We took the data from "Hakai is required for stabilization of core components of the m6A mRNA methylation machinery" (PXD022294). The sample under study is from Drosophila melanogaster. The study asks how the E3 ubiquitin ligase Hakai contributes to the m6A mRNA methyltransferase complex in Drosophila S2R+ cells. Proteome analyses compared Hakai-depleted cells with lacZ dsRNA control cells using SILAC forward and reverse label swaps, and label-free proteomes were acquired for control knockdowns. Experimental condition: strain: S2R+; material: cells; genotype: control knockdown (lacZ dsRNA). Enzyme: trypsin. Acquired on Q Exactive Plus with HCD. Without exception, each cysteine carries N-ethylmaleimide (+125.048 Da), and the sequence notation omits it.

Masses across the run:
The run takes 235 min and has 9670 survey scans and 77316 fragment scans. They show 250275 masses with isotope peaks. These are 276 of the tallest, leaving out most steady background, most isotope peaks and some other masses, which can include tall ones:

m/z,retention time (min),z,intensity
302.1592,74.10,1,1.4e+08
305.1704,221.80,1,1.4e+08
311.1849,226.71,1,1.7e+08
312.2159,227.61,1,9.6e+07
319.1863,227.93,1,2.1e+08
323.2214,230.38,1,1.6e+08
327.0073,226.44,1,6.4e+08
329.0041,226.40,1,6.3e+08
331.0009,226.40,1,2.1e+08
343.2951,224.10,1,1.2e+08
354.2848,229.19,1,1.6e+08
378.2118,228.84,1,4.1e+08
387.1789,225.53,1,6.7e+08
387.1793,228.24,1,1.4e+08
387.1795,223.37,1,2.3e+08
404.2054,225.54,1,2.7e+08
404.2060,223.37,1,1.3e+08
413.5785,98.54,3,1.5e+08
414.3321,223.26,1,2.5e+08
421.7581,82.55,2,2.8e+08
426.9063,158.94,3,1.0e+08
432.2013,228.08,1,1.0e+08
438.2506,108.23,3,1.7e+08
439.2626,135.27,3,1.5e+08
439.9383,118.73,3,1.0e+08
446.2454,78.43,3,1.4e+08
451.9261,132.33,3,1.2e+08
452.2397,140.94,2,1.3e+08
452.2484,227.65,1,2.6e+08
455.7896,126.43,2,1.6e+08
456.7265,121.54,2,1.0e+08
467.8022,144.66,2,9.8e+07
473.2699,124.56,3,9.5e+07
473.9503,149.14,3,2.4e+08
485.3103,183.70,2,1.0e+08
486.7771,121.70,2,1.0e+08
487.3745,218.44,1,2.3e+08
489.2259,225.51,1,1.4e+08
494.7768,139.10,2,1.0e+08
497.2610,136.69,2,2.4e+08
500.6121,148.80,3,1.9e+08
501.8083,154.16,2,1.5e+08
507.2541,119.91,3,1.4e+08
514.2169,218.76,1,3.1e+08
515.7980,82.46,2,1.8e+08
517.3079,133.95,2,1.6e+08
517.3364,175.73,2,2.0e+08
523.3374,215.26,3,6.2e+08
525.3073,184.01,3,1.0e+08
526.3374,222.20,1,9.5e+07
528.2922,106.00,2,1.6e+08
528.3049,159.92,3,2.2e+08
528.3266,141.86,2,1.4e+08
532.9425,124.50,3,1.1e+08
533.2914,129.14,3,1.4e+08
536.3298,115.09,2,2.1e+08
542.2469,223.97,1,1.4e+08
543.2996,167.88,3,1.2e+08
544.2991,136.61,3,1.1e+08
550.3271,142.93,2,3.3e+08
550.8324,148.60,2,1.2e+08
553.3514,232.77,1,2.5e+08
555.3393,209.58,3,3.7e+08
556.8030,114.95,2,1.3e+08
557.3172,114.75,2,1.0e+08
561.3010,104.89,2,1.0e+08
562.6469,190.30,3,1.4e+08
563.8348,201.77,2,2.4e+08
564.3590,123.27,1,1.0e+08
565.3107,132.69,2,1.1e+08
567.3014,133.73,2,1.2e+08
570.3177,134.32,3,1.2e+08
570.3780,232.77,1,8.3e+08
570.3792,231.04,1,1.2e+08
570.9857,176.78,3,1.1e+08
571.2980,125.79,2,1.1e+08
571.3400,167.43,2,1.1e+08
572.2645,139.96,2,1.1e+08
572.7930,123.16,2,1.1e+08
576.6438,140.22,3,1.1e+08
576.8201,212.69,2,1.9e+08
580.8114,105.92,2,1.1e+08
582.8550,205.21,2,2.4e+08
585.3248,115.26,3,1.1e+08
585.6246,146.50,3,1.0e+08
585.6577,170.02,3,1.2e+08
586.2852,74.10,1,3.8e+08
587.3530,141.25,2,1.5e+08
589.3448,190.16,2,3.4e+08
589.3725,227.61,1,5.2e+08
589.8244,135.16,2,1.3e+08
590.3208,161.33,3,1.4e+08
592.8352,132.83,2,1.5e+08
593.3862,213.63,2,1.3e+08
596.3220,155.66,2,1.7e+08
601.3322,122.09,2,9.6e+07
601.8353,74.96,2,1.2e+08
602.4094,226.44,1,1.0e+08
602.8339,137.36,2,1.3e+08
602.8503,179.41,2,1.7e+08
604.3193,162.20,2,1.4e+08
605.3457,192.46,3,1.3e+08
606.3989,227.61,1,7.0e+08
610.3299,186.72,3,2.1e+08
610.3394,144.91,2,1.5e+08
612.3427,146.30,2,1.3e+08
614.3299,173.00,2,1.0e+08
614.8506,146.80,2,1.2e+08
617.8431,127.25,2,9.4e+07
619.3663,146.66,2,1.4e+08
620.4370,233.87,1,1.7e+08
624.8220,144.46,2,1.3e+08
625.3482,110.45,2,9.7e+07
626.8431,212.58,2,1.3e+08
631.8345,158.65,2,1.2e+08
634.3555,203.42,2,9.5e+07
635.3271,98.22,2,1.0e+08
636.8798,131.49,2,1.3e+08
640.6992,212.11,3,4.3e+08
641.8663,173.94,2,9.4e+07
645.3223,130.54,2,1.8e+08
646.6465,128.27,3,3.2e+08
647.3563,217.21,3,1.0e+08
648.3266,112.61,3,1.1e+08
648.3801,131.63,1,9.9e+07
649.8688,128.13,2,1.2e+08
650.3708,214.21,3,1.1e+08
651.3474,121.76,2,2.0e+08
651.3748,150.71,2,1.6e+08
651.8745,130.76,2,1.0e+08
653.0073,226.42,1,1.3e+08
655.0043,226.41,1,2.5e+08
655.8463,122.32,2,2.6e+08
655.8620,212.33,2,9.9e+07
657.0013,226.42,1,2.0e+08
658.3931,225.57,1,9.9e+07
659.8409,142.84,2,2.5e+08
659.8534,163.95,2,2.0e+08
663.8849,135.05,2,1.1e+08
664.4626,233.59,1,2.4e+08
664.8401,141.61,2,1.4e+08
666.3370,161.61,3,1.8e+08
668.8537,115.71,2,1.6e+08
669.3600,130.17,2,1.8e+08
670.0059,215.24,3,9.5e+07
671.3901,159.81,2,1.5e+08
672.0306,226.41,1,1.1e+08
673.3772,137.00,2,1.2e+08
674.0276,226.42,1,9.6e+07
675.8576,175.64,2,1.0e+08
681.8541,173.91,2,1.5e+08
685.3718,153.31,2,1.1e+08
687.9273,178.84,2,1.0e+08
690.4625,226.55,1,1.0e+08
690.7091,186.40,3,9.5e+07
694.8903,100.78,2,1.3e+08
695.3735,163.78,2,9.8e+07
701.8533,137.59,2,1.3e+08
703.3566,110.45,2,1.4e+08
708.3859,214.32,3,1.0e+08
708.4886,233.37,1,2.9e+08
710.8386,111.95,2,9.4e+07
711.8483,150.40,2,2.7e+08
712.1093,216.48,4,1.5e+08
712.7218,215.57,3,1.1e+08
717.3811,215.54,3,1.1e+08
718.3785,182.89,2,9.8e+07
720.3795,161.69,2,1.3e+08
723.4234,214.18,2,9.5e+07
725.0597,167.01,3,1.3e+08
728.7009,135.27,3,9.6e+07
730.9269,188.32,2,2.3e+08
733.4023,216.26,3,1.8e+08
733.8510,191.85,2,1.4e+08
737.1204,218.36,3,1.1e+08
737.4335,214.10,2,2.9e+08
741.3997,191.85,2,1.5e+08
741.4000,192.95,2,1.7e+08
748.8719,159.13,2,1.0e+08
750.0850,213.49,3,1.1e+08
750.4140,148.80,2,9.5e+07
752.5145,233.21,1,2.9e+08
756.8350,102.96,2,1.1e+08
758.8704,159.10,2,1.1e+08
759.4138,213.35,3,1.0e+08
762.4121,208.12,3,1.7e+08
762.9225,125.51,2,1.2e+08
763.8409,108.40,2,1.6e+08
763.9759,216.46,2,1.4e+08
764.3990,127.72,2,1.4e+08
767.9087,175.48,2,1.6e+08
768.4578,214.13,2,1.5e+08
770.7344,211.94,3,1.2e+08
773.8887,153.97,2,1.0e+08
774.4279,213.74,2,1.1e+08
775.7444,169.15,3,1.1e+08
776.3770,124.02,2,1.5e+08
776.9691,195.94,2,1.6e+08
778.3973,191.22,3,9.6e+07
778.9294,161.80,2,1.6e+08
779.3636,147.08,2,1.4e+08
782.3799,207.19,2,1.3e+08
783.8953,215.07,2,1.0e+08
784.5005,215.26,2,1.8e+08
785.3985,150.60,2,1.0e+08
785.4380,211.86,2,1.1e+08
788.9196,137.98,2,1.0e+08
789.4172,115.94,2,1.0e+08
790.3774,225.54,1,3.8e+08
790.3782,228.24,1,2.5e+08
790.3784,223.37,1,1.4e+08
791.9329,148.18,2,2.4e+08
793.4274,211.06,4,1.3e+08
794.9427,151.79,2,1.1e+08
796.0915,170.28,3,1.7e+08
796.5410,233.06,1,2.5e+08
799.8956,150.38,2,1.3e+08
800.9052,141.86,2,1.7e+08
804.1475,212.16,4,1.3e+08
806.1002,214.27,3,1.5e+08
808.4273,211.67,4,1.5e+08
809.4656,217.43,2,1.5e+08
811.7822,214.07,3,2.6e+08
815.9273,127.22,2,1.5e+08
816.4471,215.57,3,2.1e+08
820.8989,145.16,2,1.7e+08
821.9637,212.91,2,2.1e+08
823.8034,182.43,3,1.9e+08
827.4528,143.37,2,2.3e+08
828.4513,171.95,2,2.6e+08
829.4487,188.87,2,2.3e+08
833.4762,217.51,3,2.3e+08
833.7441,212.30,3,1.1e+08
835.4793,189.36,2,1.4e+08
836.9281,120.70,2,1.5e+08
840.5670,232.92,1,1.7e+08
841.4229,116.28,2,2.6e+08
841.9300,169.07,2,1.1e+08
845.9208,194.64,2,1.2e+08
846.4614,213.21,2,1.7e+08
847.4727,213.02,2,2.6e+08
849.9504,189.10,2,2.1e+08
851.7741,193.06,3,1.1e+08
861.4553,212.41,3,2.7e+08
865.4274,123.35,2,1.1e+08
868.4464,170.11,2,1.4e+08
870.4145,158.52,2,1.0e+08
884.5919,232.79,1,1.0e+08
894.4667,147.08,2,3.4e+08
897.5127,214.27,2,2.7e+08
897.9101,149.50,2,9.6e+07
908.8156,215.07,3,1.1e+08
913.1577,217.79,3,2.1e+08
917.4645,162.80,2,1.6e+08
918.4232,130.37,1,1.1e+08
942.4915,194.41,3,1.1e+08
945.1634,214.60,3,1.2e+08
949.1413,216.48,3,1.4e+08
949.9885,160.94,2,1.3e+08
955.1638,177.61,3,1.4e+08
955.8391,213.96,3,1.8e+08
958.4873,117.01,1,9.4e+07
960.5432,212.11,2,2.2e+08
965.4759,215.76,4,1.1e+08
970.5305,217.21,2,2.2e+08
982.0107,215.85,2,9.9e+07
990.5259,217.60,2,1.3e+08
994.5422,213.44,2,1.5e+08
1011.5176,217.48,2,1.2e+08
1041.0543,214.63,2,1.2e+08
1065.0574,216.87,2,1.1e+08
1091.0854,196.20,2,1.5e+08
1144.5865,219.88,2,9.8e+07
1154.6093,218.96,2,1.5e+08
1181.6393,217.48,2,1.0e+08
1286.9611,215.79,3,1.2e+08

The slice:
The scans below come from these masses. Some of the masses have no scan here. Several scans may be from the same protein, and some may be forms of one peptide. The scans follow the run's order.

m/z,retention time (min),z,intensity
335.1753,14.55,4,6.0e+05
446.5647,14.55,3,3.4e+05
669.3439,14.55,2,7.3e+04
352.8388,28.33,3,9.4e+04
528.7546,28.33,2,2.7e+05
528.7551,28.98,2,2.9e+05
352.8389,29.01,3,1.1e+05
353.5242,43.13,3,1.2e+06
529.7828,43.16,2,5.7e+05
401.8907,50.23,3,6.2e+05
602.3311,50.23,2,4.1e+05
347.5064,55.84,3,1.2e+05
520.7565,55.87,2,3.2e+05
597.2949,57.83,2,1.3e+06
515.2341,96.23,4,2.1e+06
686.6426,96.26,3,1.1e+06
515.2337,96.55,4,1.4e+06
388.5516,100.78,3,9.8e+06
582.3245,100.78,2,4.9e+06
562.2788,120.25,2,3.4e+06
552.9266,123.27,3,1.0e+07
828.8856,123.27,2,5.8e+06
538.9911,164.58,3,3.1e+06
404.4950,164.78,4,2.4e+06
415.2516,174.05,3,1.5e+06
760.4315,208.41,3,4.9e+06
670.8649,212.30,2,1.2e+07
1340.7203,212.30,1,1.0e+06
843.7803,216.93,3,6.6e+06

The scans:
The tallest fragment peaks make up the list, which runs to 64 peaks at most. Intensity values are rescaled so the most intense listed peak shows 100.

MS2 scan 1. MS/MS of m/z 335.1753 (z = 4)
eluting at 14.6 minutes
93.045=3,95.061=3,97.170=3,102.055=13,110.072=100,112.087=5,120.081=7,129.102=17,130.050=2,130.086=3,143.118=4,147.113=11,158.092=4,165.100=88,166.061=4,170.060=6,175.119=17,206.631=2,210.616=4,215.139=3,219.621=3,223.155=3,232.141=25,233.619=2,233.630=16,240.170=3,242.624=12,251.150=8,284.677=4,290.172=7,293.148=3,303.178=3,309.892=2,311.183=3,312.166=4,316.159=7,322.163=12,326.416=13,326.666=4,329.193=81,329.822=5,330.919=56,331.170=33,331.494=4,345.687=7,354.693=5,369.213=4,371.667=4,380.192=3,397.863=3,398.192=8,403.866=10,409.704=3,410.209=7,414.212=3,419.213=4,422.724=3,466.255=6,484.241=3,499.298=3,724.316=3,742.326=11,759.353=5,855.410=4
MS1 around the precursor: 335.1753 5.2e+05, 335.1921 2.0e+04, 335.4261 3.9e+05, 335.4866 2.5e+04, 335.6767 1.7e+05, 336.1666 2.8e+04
Fragment assignments:
| m/z | ion |
|---|---|
| 102.055 | immonium E |
| 110.072 | immonium H |
| 112.087 | immonium R-NH3 |
| 129.102 | b2++ |
| 158.092 | y1-NH3+ |
| 165.100 | y3++ |
| 175.119 | y1+ |
| 223.155 | internal IH-CO |
| 232.141 | y2+ |
| 233.630 | y4++ |
| 240.170 | b2-NH3+ |
| 242.624 | b4-NH3++ |
| 251.150 | internal IH |
| 290.172 | y5++ |
| 311.183 | y3-H2O+ |
| 312.166 | y3-NH3+ |
| 329.193 | y3+ |
| 330.919 | prec-NH3++++ |
| 331.170 | prec-NH3++++ isotope |
| 345.687 | y6-H2O++ |
| 354.693 | y6++ |
| 369.213 | b3-NH3+ |
| 371.667 | b6-NH3++ |
| 380.192 | internal EIH |
| 403.866 | y10+++ |
| 410.209 | y7-H2O++ |
| 419.213 | y7++ |
| 466.255 | y4+ |
| 484.241 | b4-NH3+ |
| 742.326 | b6-NH3+ |
| 759.353 | b6+ |
| 855.410 | b7-NH3+ |
Interpretation: KKEDEEIHPGR, high
From: ATP-dependent helicase brm (brm, P25439)

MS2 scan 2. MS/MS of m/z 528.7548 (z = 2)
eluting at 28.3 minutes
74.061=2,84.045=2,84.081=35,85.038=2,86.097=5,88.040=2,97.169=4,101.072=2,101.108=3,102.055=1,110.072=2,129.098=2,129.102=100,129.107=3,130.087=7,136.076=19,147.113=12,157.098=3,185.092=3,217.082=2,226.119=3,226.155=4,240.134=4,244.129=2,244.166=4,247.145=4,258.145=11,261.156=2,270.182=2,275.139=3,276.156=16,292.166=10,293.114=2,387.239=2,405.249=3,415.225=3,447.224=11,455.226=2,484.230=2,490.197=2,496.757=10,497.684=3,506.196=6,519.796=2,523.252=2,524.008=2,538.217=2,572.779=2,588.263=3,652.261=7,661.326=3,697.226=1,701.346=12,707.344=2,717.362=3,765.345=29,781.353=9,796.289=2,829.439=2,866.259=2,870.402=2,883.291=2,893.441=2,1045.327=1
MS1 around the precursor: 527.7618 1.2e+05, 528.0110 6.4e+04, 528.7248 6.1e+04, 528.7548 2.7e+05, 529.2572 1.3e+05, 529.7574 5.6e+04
Fragment assignments:
| m/z | ion |
|---|---|
| 84.045 | immonium E-H2O |
| 84.081 | immonium K-NH3 |
| 86.097 | immonium L/I |
| 88.040 | immonium D |
| 101.108 | immonium K |
| 102.055 | immonium E |
| 129.102 | y1-H2O+ |
| 130.087 | y1-NH3+ |
| 136.076 | immonium Y |
| 147.113 | y1+ |
| 258.145 | y2-H2O+ |
| 275.139 | b2-NH3+ |
| 276.156 | y2+ |
| 292.166 | b2+ |
| 387.239 | b3-H2O+ |
| 405.249 | b3+ |
| 415.225 | y7-CH4SO++ |
| 447.224 | y7++ |
| 490.197 | internal LNM[Oxidation]D |
| 496.757 | prec-CH4SO++ |
| 538.217 | y4+ |
| 588.263 | y5-CH4SO+ |
| 652.261 | y5+ |
| 701.346 | y6-CH4SO+ |
| 765.345 | y6+ |
| 781.353 | b6+ |
| 829.439 | y7-CH4SO+ |
| 893.441 | y7+ |
Interpretation: YKLNM[Oxidation]DEK, high
From: ATP-dependent helicase brm (brm, P25439)

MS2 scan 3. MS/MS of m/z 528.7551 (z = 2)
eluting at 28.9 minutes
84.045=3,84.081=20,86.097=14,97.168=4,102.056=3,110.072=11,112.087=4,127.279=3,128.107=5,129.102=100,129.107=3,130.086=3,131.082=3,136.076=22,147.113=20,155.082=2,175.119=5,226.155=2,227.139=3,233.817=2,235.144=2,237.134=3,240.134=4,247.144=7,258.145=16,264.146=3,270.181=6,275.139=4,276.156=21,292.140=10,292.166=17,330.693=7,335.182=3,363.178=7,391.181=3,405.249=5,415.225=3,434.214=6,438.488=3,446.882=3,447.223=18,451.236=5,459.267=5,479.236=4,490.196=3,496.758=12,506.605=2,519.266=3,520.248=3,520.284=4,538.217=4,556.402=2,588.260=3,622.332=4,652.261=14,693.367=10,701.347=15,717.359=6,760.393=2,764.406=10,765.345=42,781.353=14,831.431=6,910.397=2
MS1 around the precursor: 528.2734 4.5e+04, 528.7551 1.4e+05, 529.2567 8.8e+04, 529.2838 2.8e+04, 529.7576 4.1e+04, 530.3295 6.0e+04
Same precursor as scan 2. Recurring here: that scan's b3+, b6+, y1+, y2+, y4+, y5+, y6+ and y7++.
Fragment assignments:
| m/z | ion |
|---|---|
| 84.045 | immonium E-H2O |
| 84.081 | immonium K-NH3 |
| 86.097 | immonium L/I |
| 102.056 | immonium E |
| 129.102 | y1-H2O+ |
| 130.086 | y1-NH3+ |
| 136.076 | immonium Y |
| 147.113 | y1+ |
| 258.145 | y2-H2O+ |
| 275.139 | b2-NH3+ |
| 276.156 | y2+ |
| 292.166 | b2+ |
| 391.181 | y3+ |
| 405.249 | b3+ |
| 415.225 | y7-CH4SO++ |
| 447.223 | y7++ |
| 490.196 | internal LNM[Oxidation]D |
| 496.758 | prec-CH4SO++ |
| 538.217 | y4+ |
| 588.260 | y5-CH4SO+ |
| 652.261 | y5+ |
| 701.347 | y6-CH4SO+ |
| 717.359 | b6-CH4SO+ |
| 765.345 | y6+ |
| 781.353 | b6+ |
| 910.397 | b7+ |
Interpretation: YKLNM[Oxidation]DEK, high
From: ATP-dependent helicase brm (brm, P25439)

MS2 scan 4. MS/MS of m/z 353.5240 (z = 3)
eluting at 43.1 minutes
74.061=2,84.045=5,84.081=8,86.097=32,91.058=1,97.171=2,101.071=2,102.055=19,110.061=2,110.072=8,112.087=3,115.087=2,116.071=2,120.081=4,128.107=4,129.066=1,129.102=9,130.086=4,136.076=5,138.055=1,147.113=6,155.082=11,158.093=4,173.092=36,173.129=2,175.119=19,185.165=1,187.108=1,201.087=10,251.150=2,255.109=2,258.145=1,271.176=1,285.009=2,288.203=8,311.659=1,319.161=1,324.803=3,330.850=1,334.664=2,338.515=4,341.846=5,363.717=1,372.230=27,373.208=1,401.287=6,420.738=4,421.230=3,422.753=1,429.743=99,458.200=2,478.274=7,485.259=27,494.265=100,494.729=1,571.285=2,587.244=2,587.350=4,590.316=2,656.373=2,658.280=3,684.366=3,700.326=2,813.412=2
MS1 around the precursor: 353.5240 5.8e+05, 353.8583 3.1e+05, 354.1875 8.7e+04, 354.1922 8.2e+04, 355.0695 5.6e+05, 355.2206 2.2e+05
Fragment assignments:
| m/z | ion |
|---|---|
| 84.045 | immonium E-H2O |
| 86.097 | immonium L/I |
| 102.055 | immonium E |
| 112.087 | immonium R-NH3 |
| 158.093 | y1-NH3+ |
| 173.092 | a2+ |
| 175.119 | y1+ |
| 201.087 | b2+ |
| 271.176 | y2-NH3+ |
| 288.203 | y2+ |
| 363.717 | y6-NH3++ |
| 372.230 | y6++ |
| 401.287 | y3+ |
| 420.738 | y7-H2O++ |
| 421.230 | y7-NH3++ |
| 429.743 | y7++ |
| 458.200 | internal EDRG |
| 485.259 | y8-H2O++ |
| 494.265 | y8++ |
| 587.350 | y5+ |
| 658.280 | b6+ |
Interpretation: AEDRGELLR, high
From: ATP-dependent helicase brm (brm, P25439)

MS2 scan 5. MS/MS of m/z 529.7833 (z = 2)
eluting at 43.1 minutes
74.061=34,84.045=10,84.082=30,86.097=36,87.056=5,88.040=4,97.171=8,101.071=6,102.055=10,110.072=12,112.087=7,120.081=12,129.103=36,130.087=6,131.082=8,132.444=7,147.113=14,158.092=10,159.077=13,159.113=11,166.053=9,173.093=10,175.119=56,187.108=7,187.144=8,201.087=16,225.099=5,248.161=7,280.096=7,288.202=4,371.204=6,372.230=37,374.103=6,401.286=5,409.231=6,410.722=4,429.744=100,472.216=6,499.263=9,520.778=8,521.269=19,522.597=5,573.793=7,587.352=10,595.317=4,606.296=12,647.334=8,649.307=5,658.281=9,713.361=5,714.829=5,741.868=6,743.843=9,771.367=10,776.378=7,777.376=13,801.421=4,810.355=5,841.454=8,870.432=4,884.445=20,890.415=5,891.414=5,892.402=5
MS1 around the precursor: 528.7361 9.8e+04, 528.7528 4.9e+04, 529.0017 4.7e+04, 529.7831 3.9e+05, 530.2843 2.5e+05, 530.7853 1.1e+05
The same neutral mass as scan 4, at another charge and at about the same time. Recurring here: that scan's b2+, b6+, y1+, y2+, y3+, y5+, y6++ and y7++.
Fragment assignments:
| m/z | ion |
|---|---|
| 84.045 | immonium E-H2O |
| 86.097 | immonium L/I |
| 88.040 | immonium D |
| 102.055 | immonium E |
| 112.087 | immonium R-NH3 |
| 158.092 | y1-NH3+ |
| 173.093 | a2+ |
| 175.119 | y1+ |
| 201.087 | b2+ |
| 288.202 | y2+ |
| 372.230 | y6++ |
| 401.286 | y3+ |
| 429.744 | y7++ |
| 472.216 | b4+ |
| 520.778 | prec-H2O++ |
| 521.269 | prec-NH3++ |
| 587.352 | y5+ |
| 658.281 | b6+ |
| 771.367 | b7+ |
| 841.454 | y7-NH3+ |
| 884.445 | b8+ |
Interpretation: AEDRGELLR, high
From: ATP-dependent helicase brm (brm, P25439)

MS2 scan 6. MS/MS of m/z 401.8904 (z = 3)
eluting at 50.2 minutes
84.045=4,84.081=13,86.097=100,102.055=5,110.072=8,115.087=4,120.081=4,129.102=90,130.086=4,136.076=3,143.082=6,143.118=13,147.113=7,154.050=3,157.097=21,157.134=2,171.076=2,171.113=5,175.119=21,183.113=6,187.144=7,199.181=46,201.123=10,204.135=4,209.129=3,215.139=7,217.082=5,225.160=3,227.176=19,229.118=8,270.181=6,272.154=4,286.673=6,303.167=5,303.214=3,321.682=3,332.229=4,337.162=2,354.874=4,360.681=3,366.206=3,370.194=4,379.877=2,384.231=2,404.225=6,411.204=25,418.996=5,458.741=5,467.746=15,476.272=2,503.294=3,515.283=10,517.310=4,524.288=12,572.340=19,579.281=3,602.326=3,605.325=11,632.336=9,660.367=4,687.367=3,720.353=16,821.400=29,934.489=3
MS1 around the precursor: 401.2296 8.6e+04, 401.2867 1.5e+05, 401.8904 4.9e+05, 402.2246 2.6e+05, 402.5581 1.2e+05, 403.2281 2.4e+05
Fragment assignments:
| m/z | ion |
|---|---|
| 84.045 | immonium E-H2O |
| 84.081 | immonium K-NH3 |
| 86.097 | immonium L/I |
| 102.055 | immonium E |
| 129.102 | a2+ |
| 130.086 | y1-NH3+ |
| 147.113 | y1+ |
| 157.097 | b2+ |
| 187.144 | internal LT-CO |
| 199.181 | internal LL-CO |
| 204.135 | y2+ |
| 215.139 | internal LT |
| 217.082 | internal TD |
| 227.176 | internal LL |
| 270.181 | b3+ |
| 303.167 | y6++ |
| 332.229 | y3+ |
| 360.681 | y7++ |
| 411.204 | y8++ |
| 458.741 | y9-H2O++ |
| 467.746 | y9++ |
| 515.283 | y10-H2O++ |
| 524.288 | y10++ |
| 605.325 | y6+ |
| 720.353 | y7+ |
| 821.400 | y8+ |
| 934.489 | y9+ |
Interpretation: GVLLTDGSEKGK, high
From: ATP-dependent helicase brm (brm, P25439)

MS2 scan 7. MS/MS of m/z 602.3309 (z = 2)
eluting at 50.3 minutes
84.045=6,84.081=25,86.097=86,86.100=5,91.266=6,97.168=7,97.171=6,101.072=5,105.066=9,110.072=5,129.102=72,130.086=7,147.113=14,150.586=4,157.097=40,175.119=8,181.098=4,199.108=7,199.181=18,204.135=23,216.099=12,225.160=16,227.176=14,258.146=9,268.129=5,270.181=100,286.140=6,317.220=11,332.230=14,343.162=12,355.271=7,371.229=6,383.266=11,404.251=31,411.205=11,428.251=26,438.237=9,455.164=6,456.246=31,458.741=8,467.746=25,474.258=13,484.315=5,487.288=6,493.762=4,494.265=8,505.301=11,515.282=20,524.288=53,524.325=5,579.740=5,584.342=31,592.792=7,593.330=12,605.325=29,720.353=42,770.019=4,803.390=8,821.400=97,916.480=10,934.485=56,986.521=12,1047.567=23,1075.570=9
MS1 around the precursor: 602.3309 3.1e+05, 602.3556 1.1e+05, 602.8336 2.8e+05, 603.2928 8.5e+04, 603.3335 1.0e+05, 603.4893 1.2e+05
Same neutral mass as scan 6, in a different charge state and at about the same time. Shared peaks include scan 6's y3+, y6+, y7+, y8+, y8++, y9+, y9++ and y10++.
Fragment assignments:
| m/z | ion |
|---|---|
| 84.045 | immonium E-H2O |
| 84.081 | immonium K-NH3 |
| 86.097 | immonium L/I |
| 129.102 | a2+ |
| 130.086 | y1-NH3+ |
| 147.113 | y1+ |
| 157.097 | b2+ |
| 199.181 | internal LL-CO |
| 204.135 | y2+ |
| 227.176 | internal LL |
| 258.146 | internal EK |
| 270.181 | b3+ |
| 332.230 | y3+ |
| 355.271 | a4+ |
| 383.266 | b4+ |
| 411.205 | y8++ |
| 458.741 | y9-H2O++ |
| 467.746 | y9++ |
| 484.315 | b5+ |
| 515.282 | y10-H2O++ |
| 524.288 | y10++ |
| 593.330 | prec-H2O++ |
| 605.325 | y6+ |
| 720.353 | y7+ |
| 803.390 | y8-H2O+ |
| 821.400 | y8+ |
| 916.480 | y9-H2O+ |
| 934.485 | y9+ |
| 1047.567 | y10+ |
Interpretation: GVLLTDGSEKGK, high
From: ATP-dependent helicase brm (brm, P25439)

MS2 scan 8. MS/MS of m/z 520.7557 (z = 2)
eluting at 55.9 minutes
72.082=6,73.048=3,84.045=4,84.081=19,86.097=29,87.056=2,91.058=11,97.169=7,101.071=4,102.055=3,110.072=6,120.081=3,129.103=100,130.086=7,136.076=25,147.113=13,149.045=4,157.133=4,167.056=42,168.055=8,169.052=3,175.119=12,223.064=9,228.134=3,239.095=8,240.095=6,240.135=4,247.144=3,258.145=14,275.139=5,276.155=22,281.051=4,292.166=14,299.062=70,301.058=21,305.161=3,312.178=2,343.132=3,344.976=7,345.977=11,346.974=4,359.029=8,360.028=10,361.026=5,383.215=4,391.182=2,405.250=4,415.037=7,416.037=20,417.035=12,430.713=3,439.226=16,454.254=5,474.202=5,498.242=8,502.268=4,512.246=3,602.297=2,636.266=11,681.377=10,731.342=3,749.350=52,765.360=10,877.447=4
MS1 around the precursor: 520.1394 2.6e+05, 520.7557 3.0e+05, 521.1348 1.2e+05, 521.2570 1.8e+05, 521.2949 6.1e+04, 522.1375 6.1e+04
Compared with scan 2, the neutral mass is about 16.00 Da lighter. Recurring here: scan 2's b2+, b3+, y1+ and y2+. Moved by the same mass, divided by the ion's charge: that scan's b6+ to 765.360, y5+ to 636.266, y6+ to 749.350, y7+ to 877.447, y7++ to 439.226.
Fragment assignments:
| m/z | ion |
|---|---|
| 84.045 | immonium E-H2O |
| 84.081 | immonium K-NH3 |
| 86.097 | immonium L/I |
| 87.056 | immonium N |
| 102.055 | immonium E |
| 129.103 | y1-H2O+ |
| 130.086 | y1-NH3+ |
| 136.076 | immonium Y |
| 147.113 | y1+ |
| 258.145 | y2-H2O+ |
| 275.139 | b2-NH3+ |
| 276.155 | y2+ |
| 292.166 | b2+ |
| 391.182 | y3+ |
| 405.250 | b3+ |
| 430.713 | y7-NH3++ |
| 439.226 | y7++ |
| 474.202 | internal LNMD |
| 502.268 | b4-NH3+ |
| 512.246 | prec-NH3++ |
| 636.266 | y5+ |
| 731.342 | y6-H2O+ |
| 749.350 | y6+ |
| 765.360 | b6+ |
| 877.447 | y7+ |
Interpretation: YKLNMDEK, high
From: ATP-dependent helicase brm (brm, P25439)

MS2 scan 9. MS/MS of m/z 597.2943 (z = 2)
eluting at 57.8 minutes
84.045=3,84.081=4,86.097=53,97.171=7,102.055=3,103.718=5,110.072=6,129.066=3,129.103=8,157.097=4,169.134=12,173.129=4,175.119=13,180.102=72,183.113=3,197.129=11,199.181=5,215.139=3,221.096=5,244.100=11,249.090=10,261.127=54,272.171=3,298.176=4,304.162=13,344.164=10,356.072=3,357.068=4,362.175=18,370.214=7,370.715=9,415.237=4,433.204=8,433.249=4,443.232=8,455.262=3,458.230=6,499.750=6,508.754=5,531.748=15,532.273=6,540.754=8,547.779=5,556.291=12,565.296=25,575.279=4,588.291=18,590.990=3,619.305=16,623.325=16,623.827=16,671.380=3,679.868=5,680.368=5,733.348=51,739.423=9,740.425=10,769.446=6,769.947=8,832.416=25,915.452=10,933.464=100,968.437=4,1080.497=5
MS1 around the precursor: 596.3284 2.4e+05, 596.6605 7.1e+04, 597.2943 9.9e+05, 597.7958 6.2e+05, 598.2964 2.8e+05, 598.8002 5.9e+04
Fragment assignments:
| m/z | ion |
|---|---|
| 84.045 | immonium E-H2O |
| 86.097 | immonium L/I |
| 102.055 | immonium E |
| 175.119 | y1+ |
| 197.129 | b2-CH4SO+ |
| 221.096 | internal M[Oxidation]T-CO |
| 249.090 | internal M[Oxidation]T |
| 261.127 | b2+ |
| 298.176 | b3-CH4SO+ |
| 304.162 | y2+ |
| 344.164 | b3-H2O+ |
| 362.175 | b3+ |
| 433.204 | y3+ |
| 443.232 | b4-H2O+ |
| 458.230 | y8-H2O++ |
| 508.754 | y9-CH4SO++ |
| 531.748 | y9-H2O++ |
| 532.273 | y4+ |
| 540.754 | y9++ |
| 565.296 | prec-CH4SO++ |
| 588.291 | prec-H2O++ |
| 619.305 | y5+ |
| 733.348 | y6+ |
| 832.416 | y7+ |
| 915.452 | y8-H2O+ |
| 933.464 | y8+ |
| 1080.497 | y9+ |
Interpretation: LM[Oxidation]TVNSVEER, high
From: ATP-dependent helicase brm (brm, P25439)

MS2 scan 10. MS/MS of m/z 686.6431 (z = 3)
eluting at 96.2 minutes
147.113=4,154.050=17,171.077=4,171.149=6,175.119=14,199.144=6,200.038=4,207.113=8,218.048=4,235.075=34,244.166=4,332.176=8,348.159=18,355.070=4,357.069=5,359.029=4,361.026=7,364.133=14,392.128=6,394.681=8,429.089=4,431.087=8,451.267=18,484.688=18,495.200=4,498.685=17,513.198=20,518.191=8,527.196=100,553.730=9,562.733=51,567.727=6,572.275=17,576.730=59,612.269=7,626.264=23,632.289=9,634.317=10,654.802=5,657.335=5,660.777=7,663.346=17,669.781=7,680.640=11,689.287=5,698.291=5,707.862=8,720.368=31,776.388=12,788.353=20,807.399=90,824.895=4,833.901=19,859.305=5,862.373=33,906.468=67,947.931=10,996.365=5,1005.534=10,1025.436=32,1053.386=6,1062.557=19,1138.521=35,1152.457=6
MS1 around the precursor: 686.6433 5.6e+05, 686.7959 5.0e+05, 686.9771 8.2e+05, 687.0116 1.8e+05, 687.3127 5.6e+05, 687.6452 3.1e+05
Fragment assignments:
| m/z | ion |
|---|---|
| 171.149 | internal VV-CO |
| 175.119 | y1+ |
| 199.144 | internal VV |
| 332.176 | y5++ |
| 364.133 | a2+ |
| 392.128 | b2+ |
| 451.267 | y3+ |
| 498.685 | b8++ |
| 518.191 | b9-H2O++ |
| 527.196 | b9++ |
| 567.727 | b10-H2O++ |
| 576.730 | b10++ |
| 626.264 | b11++ |
| 632.289 | y17+++ |
| 657.335 | y13++ |
| 660.777 | b12-H2O++ |
| 663.346 | y5+ |
| 669.781 | b12++ |
| 680.640 | prec-H2O+++ |
| 689.287 | b13-H2O++ |
| 698.291 | b13++ |
| 707.862 | y14++ |
| 720.368 | y6+ |
| 776.388 | y15++ |
| 807.399 | y7+ |
| 824.895 | y16-H2O++ |
| 833.901 | y16++ |
| 859.305 | b7+ |
| 906.468 | y8+ |
| 947.931 | y17++ |
| 996.365 | b8+ |
| 1005.534 | y9+ |
| 1053.386 | b9+ |
| 1062.557 | y10+ |
| 1152.457 | b10+ |
Interpretation: YCDHTGGHGVVSGPDLYR, high
From: ATP-dependent helicase brm (brm, P25439)
Probable co-eluting peptide: SM[Oxidation]LYCGSDVTR/2 at m/z 686.80, with b2+ 235.075, b3+ 348.159, y6+ 634.317, y7+ 862.373, y8+ 1025.436, y9+ 1138.521

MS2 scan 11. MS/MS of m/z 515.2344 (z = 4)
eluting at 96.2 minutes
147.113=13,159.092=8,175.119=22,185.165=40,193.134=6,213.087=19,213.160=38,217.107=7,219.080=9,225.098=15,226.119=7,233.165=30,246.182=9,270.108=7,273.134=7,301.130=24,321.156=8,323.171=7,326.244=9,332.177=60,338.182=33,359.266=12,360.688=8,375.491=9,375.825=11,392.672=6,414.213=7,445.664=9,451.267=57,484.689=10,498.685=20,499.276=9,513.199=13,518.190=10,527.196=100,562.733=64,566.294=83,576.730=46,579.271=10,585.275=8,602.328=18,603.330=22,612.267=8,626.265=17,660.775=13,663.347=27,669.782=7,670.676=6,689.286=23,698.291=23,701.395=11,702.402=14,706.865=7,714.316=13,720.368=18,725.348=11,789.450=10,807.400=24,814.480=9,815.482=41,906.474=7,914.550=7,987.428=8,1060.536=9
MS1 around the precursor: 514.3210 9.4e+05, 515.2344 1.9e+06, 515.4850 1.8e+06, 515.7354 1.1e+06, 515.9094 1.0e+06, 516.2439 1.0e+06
Same neutral mass as scan 10, in a different charge state and at about the same time. Recurring here: that scan's b13++, y1+, y3+, y5+, y5++, y6+, y7+ and y8+.
Fragment assignments:
| m/z | ion |
|---|---|
| 175.119 | y1+ |
| 213.087 | internal PD |
| 270.108 | internal GPD |
| 321.156 | y2-NH3+ |
| 323.171 | y5-H2O++ |
| 332.177 | y5++ |
| 338.182 | y2+ |
| 360.688 | y6++ |
| 451.267 | y3+ |
| 498.685 | b8++ |
| 518.190 | b9-H2O++ |
| 527.196 | b9++ |
| 566.294 | y4+ |
| 576.730 | b10++ |
| 626.265 | b11++ |
| 660.775 | b12-H2O++ |
| 663.347 | y5+ |
| 669.782 | b12++ |
| 689.286 | b13-H2O++ |
| 698.291 | b13++ |
| 720.368 | y6+ |
| 807.400 | y7+ |
| 906.474 | y8+ |
Interpretation: YCDHTGGHGVVSGPDLYR, high
From: ATP-dependent helicase brm (brm, P25439)

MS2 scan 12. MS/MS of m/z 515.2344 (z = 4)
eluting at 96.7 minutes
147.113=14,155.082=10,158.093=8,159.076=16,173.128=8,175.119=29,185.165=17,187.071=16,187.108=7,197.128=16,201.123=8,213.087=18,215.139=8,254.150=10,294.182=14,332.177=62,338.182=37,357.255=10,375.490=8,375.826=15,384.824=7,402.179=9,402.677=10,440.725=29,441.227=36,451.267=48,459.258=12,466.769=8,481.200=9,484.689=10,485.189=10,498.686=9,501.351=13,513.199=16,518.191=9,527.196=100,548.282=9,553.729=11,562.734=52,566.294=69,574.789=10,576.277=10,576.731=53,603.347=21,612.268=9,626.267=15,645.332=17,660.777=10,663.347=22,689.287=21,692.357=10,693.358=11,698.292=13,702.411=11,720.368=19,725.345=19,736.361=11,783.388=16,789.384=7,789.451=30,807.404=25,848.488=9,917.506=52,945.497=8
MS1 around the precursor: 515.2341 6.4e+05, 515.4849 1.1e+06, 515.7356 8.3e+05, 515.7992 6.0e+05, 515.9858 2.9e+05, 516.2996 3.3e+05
Same precursor as scan 11 and at about the same time. Recurring here: scan 11's y1+, y2+, y3+, y4+, y5+, y5++, y6+ and y7+.
Fragment assignments:
| m/z | ion |
|---|---|
| 155.082 | internal GP |
| 158.093 | y1-NH3+ |
| 159.076 | internal TG |
| 175.119 | y1+ |
| 187.108 | internal VS |
| 213.087 | internal PD |
| 332.177 | y5++ |
| 338.182 | y2+ |
| 384.824 | b10+++ |
| 451.267 | y3+ |
| 498.686 | b8++ |
| 518.191 | b9-H2O++ |
| 527.196 | b9++ |
| 548.282 | y4-H2O+ |
| 566.294 | y4+ |
| 576.731 | b10++ |
| 626.267 | b11++ |
| 645.332 | y5-H2O+ |
| 660.777 | b12-H2O++ |
| 663.347 | y5+ |
| 689.287 | b13-H2O++ |
| 698.292 | b13++ |
| 720.368 | y6+ |
| 789.384 | y7-H2O+ |
| 807.404 | y7+ |
Interpretation: YCDHTGGHGVVSGPDLYR, high
From: ATP-dependent helicase brm (brm, P25439)

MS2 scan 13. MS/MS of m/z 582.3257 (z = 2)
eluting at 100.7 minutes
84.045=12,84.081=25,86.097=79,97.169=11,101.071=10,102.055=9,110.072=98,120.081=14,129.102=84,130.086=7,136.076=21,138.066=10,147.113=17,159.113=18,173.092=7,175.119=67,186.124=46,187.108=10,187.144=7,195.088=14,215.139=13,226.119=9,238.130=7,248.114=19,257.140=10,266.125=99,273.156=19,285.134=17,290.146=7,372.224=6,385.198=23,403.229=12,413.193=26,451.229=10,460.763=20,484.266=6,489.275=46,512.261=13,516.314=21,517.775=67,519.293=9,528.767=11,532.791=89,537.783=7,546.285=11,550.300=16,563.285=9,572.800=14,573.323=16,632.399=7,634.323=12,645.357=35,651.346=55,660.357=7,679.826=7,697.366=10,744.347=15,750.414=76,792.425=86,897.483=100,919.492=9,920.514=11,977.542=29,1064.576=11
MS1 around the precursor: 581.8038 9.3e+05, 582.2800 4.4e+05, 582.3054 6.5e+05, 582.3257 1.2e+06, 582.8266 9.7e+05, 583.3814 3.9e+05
Fragment assignments:
| m/z | ion |
|---|---|
| 84.045 | immonium E-H2O |
| 84.081 | immonium K-NH3 |
| 86.097 | immonium L/I |
| 102.055 | immonium E |
| 120.081 | immonium F |
| 159.113 | a2+ |
| 175.119 | y1+ |
| 187.108 | b2+ |
| 226.119 | b3-H2O+ |
| 273.156 | internal SGK |
| 290.146 | y2+ |
| 372.224 | b4+ |
| 403.229 | y3+ |
| 460.763 | y7++ |
| 489.275 | y8++ |
| 516.314 | y4+ |
| 519.293 | b5+ |
| 532.791 | y9++ |
| 573.323 | prec-H2O++ |
| 645.357 | y5+ |
| 792.425 | y6+ |
| 920.514 | y7+ |
| 977.542 | y8+ |
| 1064.576 | y9+ |
Interpretation: VSGKFELLDR, high
From: ATP-dependent helicase brm (brm, P25439)

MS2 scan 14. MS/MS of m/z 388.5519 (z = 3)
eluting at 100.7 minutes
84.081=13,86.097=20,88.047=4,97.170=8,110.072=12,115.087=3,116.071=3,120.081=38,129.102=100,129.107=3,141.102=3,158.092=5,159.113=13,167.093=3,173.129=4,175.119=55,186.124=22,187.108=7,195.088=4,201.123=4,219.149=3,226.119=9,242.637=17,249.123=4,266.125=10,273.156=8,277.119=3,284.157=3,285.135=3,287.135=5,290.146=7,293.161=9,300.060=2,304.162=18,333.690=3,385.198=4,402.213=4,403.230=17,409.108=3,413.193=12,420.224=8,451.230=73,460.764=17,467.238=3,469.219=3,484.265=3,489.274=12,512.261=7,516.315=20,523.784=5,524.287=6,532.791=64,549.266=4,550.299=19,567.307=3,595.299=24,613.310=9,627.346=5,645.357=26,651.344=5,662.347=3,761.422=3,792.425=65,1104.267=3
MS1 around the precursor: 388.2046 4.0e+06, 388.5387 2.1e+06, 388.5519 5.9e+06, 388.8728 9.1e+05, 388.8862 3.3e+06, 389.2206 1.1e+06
The same neutral mass as scan 13, in a different charge state and at about the same time. The peaks in common include that scan's y2+, y3+, y4+, y5+, y6+, y7++, y8++ and y9++.
Fragment assignments:
| m/z | ion |
|---|---|
| 84.081 | immonium K-NH3 |
| 86.097 | immonium L/I |
| 120.081 | immonium F |
| 158.092 | y1-NH3+ |
| 159.113 | a2+ |
| 175.119 | y1+ |
| 186.124 | internal GK |
| 187.108 | b2+ |
| 226.119 | b3-H2O+ |
| 249.123 | internal FE-CO |
| 273.156 | internal SGK |
| 277.119 | internal FE |
| 290.146 | y2+ |
| 403.230 | y3+ |
| 420.224 | internal SGKF |
| 460.764 | y7++ |
| 489.274 | y8++ |
| 516.315 | y4+ |
| 523.784 | y9-H2O++ |
| 524.287 | y9-H2O++ isotope |
| 532.791 | y9++ |
| 627.346 | y5-H2O+ |
| 645.357 | y5+ |
| 761.422 | b7+ |
| 792.425 | y6+ |
Interpretation: VSGKFELLDR, high
From: ATP-dependent helicase brm (brm, P25439)
Probable co-eluting peptide: AGHFVTVFER/3 at m/z 388.20, with b3+ 266.125, y2+ 304.162, b4+ 413.193, y3+ 451.230, b5+ 512.261, y4+ 550.299, b6+ 613.310, y5+ 651.344

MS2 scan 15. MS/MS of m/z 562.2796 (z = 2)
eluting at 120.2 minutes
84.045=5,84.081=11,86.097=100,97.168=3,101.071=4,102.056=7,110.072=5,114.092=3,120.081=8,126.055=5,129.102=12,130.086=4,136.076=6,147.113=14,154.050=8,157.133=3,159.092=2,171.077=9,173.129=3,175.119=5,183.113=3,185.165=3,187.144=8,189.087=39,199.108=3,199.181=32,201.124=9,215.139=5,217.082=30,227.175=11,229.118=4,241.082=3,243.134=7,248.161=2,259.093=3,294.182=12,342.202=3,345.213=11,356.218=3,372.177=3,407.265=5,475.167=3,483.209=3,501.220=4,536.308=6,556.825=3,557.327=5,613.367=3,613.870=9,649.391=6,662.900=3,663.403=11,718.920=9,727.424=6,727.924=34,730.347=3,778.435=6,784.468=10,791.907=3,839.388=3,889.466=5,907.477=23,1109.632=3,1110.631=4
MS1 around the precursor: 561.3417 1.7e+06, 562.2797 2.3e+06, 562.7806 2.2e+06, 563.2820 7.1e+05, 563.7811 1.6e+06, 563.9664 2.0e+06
Fragment assignments:
| m/z | ion |
|---|---|
| 84.045 | immonium E-H2O |
| 84.081 | immonium K-NH3 |
| 86.097 | immonium L/I |
| 102.056 | immonium E |
| 120.081 | immonium F |
| 129.102 | y1-H2O+ |
| 130.086 | y1-NH3+ |
| 147.113 | y1+ |
| 189.087 | a2+ |
| 215.139 | internal EI-CO |
| 217.082 | b2+ |
| 241.082 | internal EE-H2O |
| 243.134 | internal EI |
| 259.093 | internal EE |
| 294.182 | y2+ |
| 356.218 | internal IEI |
| 372.177 | internal EEI |
| 407.265 | y3+ |
| 475.167 | b4+ |
| 501.220 | internal EEEI |
| 536.308 | y4+ |
| 649.391 | y5+ |
| 778.435 | y6+ |
| 889.466 | y7-H2O+ |
| 907.477 | y7+ |
Interpretation: SEEEIEIFK, high
From: ATP-dependent helicase brm (brm, P25439)

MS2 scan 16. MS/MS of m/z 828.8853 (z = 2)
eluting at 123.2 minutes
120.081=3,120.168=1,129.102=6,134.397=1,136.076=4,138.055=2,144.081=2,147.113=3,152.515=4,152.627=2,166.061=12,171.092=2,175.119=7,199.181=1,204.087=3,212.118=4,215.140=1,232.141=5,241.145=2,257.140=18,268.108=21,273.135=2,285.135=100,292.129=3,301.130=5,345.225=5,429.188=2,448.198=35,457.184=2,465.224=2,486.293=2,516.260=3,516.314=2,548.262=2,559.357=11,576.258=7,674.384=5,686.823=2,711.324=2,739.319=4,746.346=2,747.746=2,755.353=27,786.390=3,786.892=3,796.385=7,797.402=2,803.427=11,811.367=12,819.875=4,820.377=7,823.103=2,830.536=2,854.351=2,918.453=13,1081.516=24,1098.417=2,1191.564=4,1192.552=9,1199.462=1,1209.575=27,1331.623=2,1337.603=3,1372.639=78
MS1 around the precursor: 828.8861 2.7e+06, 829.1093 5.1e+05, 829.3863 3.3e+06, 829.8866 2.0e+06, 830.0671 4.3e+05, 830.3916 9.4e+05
Fragment assignments:
| m/z | ion |
|---|---|
| 120.081 | immonium F |
| 136.076 | immonium Y |
| 175.119 | y1+ |
| 215.140 | internal TI |
| 232.141 | y2+ |
| 257.140 | a2+ |
| 273.135 | internal HY-CO |
| 285.135 | b2+ |
| 292.129 | internal YQ |
| 301.130 | internal HY |
| 345.225 | y3+ |
| 429.188 | internal HYQ |
| 448.198 | b3+ |
| 548.262 | a4+ |
| 559.357 | y5+ |
| 576.258 | b4+ |
| 674.384 | y6+ |
| 686.823 | y11++ |
| 711.324 | a5+ |
| 739.319 | b5+ |
| 746.346 | y12-H2O++ |
| 755.353 | y12++ |
| 803.427 | y7+ |
| 819.875 | prec-H2O++ |
| 820.377 | prec-NH3++ |
| 854.351 | b6+ |
| 918.453 | y8+ |
| 1081.516 | y9+ |
| 1098.417 | b8+ |
| 1191.564 | y10-H2O+ |
| 1192.552 | y10-NH3+ |
| 1199.462 | b9+ |
| 1209.575 | y10+ |
| 1372.639 | y11+ |
Interpretation: FHYQYDEDTILGR, high
From: ATP-dependent helicase brm (brm, P25439)

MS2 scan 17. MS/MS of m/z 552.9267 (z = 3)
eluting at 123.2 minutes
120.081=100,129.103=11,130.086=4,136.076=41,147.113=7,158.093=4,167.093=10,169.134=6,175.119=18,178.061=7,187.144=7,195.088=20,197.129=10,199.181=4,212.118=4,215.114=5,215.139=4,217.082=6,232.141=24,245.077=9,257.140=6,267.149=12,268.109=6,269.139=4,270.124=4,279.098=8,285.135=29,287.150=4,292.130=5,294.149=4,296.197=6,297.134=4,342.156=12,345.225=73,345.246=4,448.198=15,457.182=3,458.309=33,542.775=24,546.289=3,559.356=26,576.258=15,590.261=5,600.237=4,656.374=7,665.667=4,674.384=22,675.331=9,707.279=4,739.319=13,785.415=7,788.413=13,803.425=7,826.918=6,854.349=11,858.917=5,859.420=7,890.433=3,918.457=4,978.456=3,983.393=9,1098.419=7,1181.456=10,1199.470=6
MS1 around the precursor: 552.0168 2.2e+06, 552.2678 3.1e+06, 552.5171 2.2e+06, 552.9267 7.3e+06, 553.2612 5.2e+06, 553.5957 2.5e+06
The same neutral mass as scan 16, at another charge and at about the same time. Shared peaks include that scan's b9+, y1+, y2+, y3+, y5+, y6+, y7+ and y8+.
Fragment assignments:
| m/z | ion |
|---|---|
| 120.081 | immonium F |
| 136.076 | immonium Y |
| 158.093 | y1-NH3+ |
| 175.119 | y1+ |
| 187.144 | internal TI-CO |
| 197.129 | internal TI-H2O |
| 215.114 | y2-NH3+ |
| 215.139 | internal TI |
| 217.082 | internal DT |
| 232.141 | y2+ |
| 245.077 | internal DE |
| 257.140 | a2+ |
| 279.098 | internal YD |
| 285.135 | b2+ |
| 292.130 | internal YQ |
| 345.225 | y3+ |
| 448.198 | b3+ |
| 458.309 | y4+ |
| 559.356 | y5+ |
| 576.258 | b4+ |
| 600.237 | b9++ |
| 656.374 | y6-H2O+ |
| 674.384 | y6+ |
| 739.319 | b5+ |
| 785.415 | y7-H2O+ |
| 803.425 | y7+ |
| 854.349 | b6+ |
| 918.457 | y8+ |
| 983.393 | b7+ |
| 1098.419 | b8+ |
| 1181.456 | b9-H2O+ |
| 1199.470 | b9+ |
Interpretation: FHYQYDEDTILGR, high
From: ATP-dependent helicase brm (brm, P25439)

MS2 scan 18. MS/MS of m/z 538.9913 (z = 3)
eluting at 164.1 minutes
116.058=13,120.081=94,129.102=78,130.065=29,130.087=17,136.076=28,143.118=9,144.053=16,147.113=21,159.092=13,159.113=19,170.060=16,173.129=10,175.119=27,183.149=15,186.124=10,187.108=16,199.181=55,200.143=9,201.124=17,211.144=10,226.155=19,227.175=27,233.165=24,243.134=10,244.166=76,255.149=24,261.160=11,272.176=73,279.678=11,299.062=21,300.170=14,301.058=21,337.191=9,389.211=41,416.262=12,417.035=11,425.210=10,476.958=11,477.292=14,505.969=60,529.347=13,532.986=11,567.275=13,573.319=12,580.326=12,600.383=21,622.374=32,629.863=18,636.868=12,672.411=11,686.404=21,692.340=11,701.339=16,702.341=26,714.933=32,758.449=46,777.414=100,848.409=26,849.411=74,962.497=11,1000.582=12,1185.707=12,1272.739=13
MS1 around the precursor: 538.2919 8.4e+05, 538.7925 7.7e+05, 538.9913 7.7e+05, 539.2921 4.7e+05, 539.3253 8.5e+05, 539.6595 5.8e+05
Against scan 13, this peptide measures about 451.32 Da heavier. The peaks in common include scan 13's b2+. Moved by the same mass, divided by the ion's charge: scan 13's y8++ to 714.933 (y12++ here), y9++ to 758.449 (y13++ here).
Fragment assignments:
| m/z | ion |
|---|---|
| 120.081 | immonium F |
| 129.102 | y1-H2O+ |
| 130.087 | y1-NH3+ |
| 147.113 | y1+ |
| 159.113 | a2+ |
| 187.108 | b2+ |
| 226.155 | y2-H2O+ |
| 244.166 | y2+ |
| 476.958 | y12+++ |
| 477.292 | y12+++ isotope |
| 505.969 | y13+++ |
| 532.986 | prec-H2O+++ |
| 573.319 | b10++ |
| 622.374 | y10++ |
| 629.863 | b11++ |
| 686.404 | b12++ |
| 714.933 | y12++ |
| 758.449 | y13++ |
Interpretation: VSGKFELLDRILPK, high
From: ATP-dependent helicase brm (brm, P25439)

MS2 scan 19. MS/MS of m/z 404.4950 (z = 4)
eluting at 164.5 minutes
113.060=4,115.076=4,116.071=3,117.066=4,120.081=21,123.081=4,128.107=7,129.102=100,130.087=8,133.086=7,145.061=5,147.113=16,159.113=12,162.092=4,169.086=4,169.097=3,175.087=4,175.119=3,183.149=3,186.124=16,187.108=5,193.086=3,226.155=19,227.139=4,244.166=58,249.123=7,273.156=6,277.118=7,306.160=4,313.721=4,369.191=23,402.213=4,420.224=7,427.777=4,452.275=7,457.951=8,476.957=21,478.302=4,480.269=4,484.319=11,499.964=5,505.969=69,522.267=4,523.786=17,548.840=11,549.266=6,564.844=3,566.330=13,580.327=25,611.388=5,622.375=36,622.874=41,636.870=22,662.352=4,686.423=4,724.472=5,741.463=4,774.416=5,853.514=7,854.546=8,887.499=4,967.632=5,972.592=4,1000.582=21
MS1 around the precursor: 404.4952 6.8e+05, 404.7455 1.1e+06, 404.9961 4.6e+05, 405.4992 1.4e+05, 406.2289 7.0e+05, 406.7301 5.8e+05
Same neutral mass as scan 18, in a different charge state and at about the same time. Shared peaks include that scan's b2+, y1+, y2+, y10++, y12+++ and y13+++.
Fragment assignments:
| m/z | ion |
|---|---|
| 117.066 | internal SG-CO |
| 120.081 | immonium F |
| 129.102 | y1-H2O+ |
| 130.087 | y1-NH3+ |
| 145.061 | internal SG |
| 147.113 | y1+ |
| 159.113 | a2+ |
| 169.097 | b2-H2O+ |
| 186.124 | internal GK |
| 187.108 | b2+ |
| 226.155 | y2-H2O+ |
| 227.139 | y2-NH3+ |
| 244.166 | y2+ |
| 249.123 | internal FE-CO |
| 273.156 | internal SGK |
| 277.118 | internal FE |
| 313.721 | y5++ |
| 420.224 | internal SGKF |
| 427.777 | y7++ |
| 457.951 | y11+++ |
| 476.957 | y12+++ |
| 484.319 | y8++ |
| 505.969 | y13+++ |
| 548.840 | y9++ |
| 622.375 | y10++ |
| 622.874 | y10++ isotope |
| 686.423 | y11++ |
| 741.463 | y6+ |
| 854.546 | y7+ |
| 967.632 | y8+ |
Interpretation: VSGKFELLDRILPK, high
From: ATP-dependent helicase brm (brm, P25439)

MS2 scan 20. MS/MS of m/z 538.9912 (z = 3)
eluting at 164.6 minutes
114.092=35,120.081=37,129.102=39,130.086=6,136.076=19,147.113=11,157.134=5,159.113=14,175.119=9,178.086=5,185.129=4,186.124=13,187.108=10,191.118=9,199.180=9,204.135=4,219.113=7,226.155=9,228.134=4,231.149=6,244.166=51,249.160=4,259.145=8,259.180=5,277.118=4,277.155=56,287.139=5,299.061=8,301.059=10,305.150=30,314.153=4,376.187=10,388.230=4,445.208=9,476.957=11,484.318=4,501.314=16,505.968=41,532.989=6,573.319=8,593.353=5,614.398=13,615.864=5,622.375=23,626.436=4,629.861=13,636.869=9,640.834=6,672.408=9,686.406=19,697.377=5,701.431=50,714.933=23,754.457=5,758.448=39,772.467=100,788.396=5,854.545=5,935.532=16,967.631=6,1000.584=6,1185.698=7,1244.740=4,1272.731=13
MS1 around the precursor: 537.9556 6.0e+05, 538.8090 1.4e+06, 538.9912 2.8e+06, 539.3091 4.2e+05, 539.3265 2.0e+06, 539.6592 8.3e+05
Same precursor as scan 18 and at about the same time. The peaks in common include that scan's b12++, y1+, y2+, y10++, y12++, y12+++, y13++ and y13+++.
Fragment assignments:
| m/z | ion |
|---|---|
| 120.081 | immonium F |
| 129.102 | y1-H2O+ |
| 130.086 | y1-NH3+ |
| 147.113 | y1+ |
| 159.113 | a2+ |
| 187.108 | b2+ |
| 226.155 | y2-H2O+ |
| 244.166 | y2+ |
| 476.957 | y12+++ |
| 484.318 | y8++ |
| 505.968 | y13+++ |
| 532.989 | prec-H2O+++ |
| 573.319 | b10++ |
| 622.375 | y10++ |
| 626.436 | y5+ |
| 629.861 | b11++ |
| 686.406 | b12++ |
| 714.933 | y12++ |
| 758.448 | y13++ |
| 854.545 | y7+ |
| 967.631 | y8+ |
Interpretation: VSGKFELLDRILPK, high
From: ATP-dependent helicase brm (brm, P25439)

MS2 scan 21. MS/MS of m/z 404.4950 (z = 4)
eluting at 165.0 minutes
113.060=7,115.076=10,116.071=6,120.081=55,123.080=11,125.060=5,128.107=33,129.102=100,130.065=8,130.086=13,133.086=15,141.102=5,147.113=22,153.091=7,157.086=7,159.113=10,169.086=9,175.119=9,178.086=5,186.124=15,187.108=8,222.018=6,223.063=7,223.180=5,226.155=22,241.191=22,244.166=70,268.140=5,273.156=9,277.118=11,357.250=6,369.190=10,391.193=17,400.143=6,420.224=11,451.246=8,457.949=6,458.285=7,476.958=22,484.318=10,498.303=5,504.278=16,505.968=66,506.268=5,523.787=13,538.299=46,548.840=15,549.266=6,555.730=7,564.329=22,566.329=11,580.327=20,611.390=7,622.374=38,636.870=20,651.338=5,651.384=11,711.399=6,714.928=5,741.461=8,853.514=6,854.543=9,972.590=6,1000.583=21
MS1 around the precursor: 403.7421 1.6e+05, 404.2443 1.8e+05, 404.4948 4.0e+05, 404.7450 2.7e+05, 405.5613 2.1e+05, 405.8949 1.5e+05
Same precursor as scan 19. Shared peaks include that scan's y6+, y7+, y8++, y9++, y10++, y11+++, y12+++ and y13+++.
Fragment assignments:
| m/z | ion |
|---|---|
| 120.081 | immonium F |
| 129.102 | y1-H2O+ |
| 130.086 | y1-NH3+ |
| 147.113 | y1+ |
| 159.113 | a2+ |
| 187.108 | b2+ |
| 226.155 | y2-H2O+ |
| 244.166 | y2+ |
| 273.156 | internal SGK |
| 357.250 | y3+ |
| 420.224 | internal SGKF |
| 457.949 | y11+++ |
| 458.285 | y11+++ isotope |
| 476.958 | y12+++ |
| 484.318 | y8++ |
| 498.303 | internal LLDR |
| 505.968 | y13+++ |
| 548.840 | y9++ |
| 622.374 | y10++ |
| 714.928 | y12++ |
| 741.461 | y6+ |
| 854.543 | y7+ |
Interpretation: VSGKFELLDRILPK, high
From: ATP-dependent helicase brm (brm, P25439)

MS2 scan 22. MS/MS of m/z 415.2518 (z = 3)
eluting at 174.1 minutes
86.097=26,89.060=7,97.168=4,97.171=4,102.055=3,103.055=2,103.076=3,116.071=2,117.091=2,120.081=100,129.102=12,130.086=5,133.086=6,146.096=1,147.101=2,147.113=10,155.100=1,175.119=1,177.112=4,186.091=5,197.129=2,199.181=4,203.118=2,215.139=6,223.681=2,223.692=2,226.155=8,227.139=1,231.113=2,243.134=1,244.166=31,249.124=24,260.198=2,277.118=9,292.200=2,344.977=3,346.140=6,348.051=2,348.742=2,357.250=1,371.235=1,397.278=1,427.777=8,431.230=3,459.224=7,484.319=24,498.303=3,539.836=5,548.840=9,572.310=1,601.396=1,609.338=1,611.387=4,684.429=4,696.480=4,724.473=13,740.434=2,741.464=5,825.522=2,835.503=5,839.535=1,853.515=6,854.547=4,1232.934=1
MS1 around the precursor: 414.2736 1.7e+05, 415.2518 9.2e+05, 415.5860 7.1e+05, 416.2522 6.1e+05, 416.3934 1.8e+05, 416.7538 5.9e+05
Against scan 19, the neutral mass is about 371.22 Da lighter. Shared peaks include scan 19's y1+, y2+, y6+, y7+, y7++, y8++ and y9++.
Fragment assignments:
| m/z | ion |
|---|---|
| 86.097 | immonium L/I |
| 102.055 | immonium E |
| 120.081 | immonium F |
| 129.102 | y1-H2O+ |
| 130.086 | y1-NH3+ |
| 147.113 | y1+ |
| 215.139 | internal EL-CO |
| 226.155 | y2-H2O+ |
| 227.139 | y2-NH3+ |
| 243.134 | internal EL |
| 244.166 | y2+ |
| 249.124 | a2+ |
| 277.118 | b2+ |
| 357.250 | y3+ |
| 371.235 | y6++ |
| 427.777 | y7++ |
| 484.319 | y8++ |
| 498.303 | internal LLDR |
| 539.836 | y9-H2O++ |
| 548.840 | y9++ |
| 741.464 | y6+ |
| 854.547 | y7+ |
Interpretation: FELLDRILPK, high
From: ATP-dependent helicase brm (brm, P25439)

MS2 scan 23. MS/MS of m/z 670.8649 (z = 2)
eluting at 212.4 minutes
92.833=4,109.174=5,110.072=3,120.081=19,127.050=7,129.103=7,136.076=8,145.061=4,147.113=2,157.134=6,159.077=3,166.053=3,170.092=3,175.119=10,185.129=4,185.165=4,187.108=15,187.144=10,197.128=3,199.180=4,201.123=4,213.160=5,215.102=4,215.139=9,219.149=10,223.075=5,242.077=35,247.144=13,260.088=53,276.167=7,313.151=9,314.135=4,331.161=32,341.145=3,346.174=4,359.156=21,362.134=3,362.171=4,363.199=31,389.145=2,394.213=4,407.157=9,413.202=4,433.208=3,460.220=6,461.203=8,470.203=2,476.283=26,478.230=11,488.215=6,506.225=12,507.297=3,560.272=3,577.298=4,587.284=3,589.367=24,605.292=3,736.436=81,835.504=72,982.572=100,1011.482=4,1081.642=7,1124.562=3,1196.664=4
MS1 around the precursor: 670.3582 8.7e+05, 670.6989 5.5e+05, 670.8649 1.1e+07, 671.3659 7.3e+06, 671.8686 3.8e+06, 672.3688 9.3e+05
Fragment assignments:
| m/z | ion |
|---|---|
| 120.081 | immonium F |
| 127.050 | b2-H2O+ |
| 145.061 | b2+ |
| 175.119 | y1+ |
| 187.108 | internal DV-CO |
| 201.123 | internal LS |
| 215.102 | internal DV |
| 219.149 | internal VF-CO |
| 242.077 | b3-H2O+ |
| 247.144 | internal VF |
| 260.088 | b3+ |
| 276.167 | y2+ |
| 331.161 | a4+ |
| 341.145 | b4-H2O+ |
| 346.174 | y3-NH3+ |
| 359.156 | b4+ |
| 362.171 | internal DVF |
| 363.199 | y3+ |
| 394.213 | internal FVF |
| 476.283 | y4+ |
| 478.230 | a5+ |
| 488.215 | b5-H2O+ |
| 506.225 | b5+ |
| 507.297 | internal FVFL |
| 577.298 | a6+ |
| 587.284 | b6-H2O+ |
| 589.367 | y5+ |
| 605.292 | b6+ |
| 736.436 | y6+ |
| 835.504 | y7+ |
| 982.572 | y8+ |
| 1081.642 | y9+ |
| 1196.664 | y10+ |
Interpretation: GSDVFVFLLSTR, high
From: ATP-dependent helicase brm (brm, P25439)

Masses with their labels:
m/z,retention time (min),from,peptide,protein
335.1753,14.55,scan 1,KKEDEEIHPGR,brm
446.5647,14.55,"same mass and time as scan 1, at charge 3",KKEDEEIHPGR,brm
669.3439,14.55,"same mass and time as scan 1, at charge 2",KKEDEEIHPGR,brm
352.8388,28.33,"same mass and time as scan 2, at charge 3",YKLNM[Oxidation]DEK,brm
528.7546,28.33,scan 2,YKLNM[Oxidation]DEK,brm
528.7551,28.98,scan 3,YKLNM[Oxidation]DEK,brm
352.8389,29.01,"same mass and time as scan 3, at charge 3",YKLNM[Oxidation]DEK,brm
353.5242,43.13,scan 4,AEDRGELLR,brm
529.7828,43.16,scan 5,AEDRGELLR,brm
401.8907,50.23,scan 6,GVLLTDGSEKGK,brm
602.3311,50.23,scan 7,GVLLTDGSEKGK,brm
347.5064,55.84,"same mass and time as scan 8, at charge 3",YKLNMDEK,brm
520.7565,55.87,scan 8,YKLNMDEK,brm
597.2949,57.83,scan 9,LM[Oxidation]TVNSVEER,brm
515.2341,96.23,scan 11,YCDHTGGHGVVSGPDLYR,brm
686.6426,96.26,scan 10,YCDHTGGHGVVSGPDLYR,brm
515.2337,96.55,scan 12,YCDHTGGHGVVSGPDLYR,brm
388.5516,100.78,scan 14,VSGKFELLDR,brm
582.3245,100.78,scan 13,VSGKFELLDR,brm
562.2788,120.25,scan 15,SEEEIEIFK,brm
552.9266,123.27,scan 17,FHYQYDEDTILGR,brm
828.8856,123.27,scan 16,FHYQYDEDTILGR,brm
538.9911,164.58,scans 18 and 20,VSGKFELLDRILPK,brm
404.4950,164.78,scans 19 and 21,VSGKFELLDRILPK,brm
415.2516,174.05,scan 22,FELLDRILPK,brm
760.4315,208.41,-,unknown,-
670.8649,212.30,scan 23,GSDVFVFLLSTR,brm
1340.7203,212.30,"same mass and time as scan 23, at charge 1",GSDVFVFLLSTR,brm
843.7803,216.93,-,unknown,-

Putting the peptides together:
- Scans 1, 2, 3, 4, 5, 6, 7, 8, 9, 10, 11, 12, 13, 14, 15, 16, 17, 18, 19, 20, 21, 22 and 23: 12 peptides of ATP-dependent helicase brm (brm, P25439). These scans cover residues 1034-1045, 1078-1109, 1150-1158, 1164-1175, 1222-1231, 1238-1245, 1295-1303, 1310-1320 and 1343-1355 of its 1638 residues.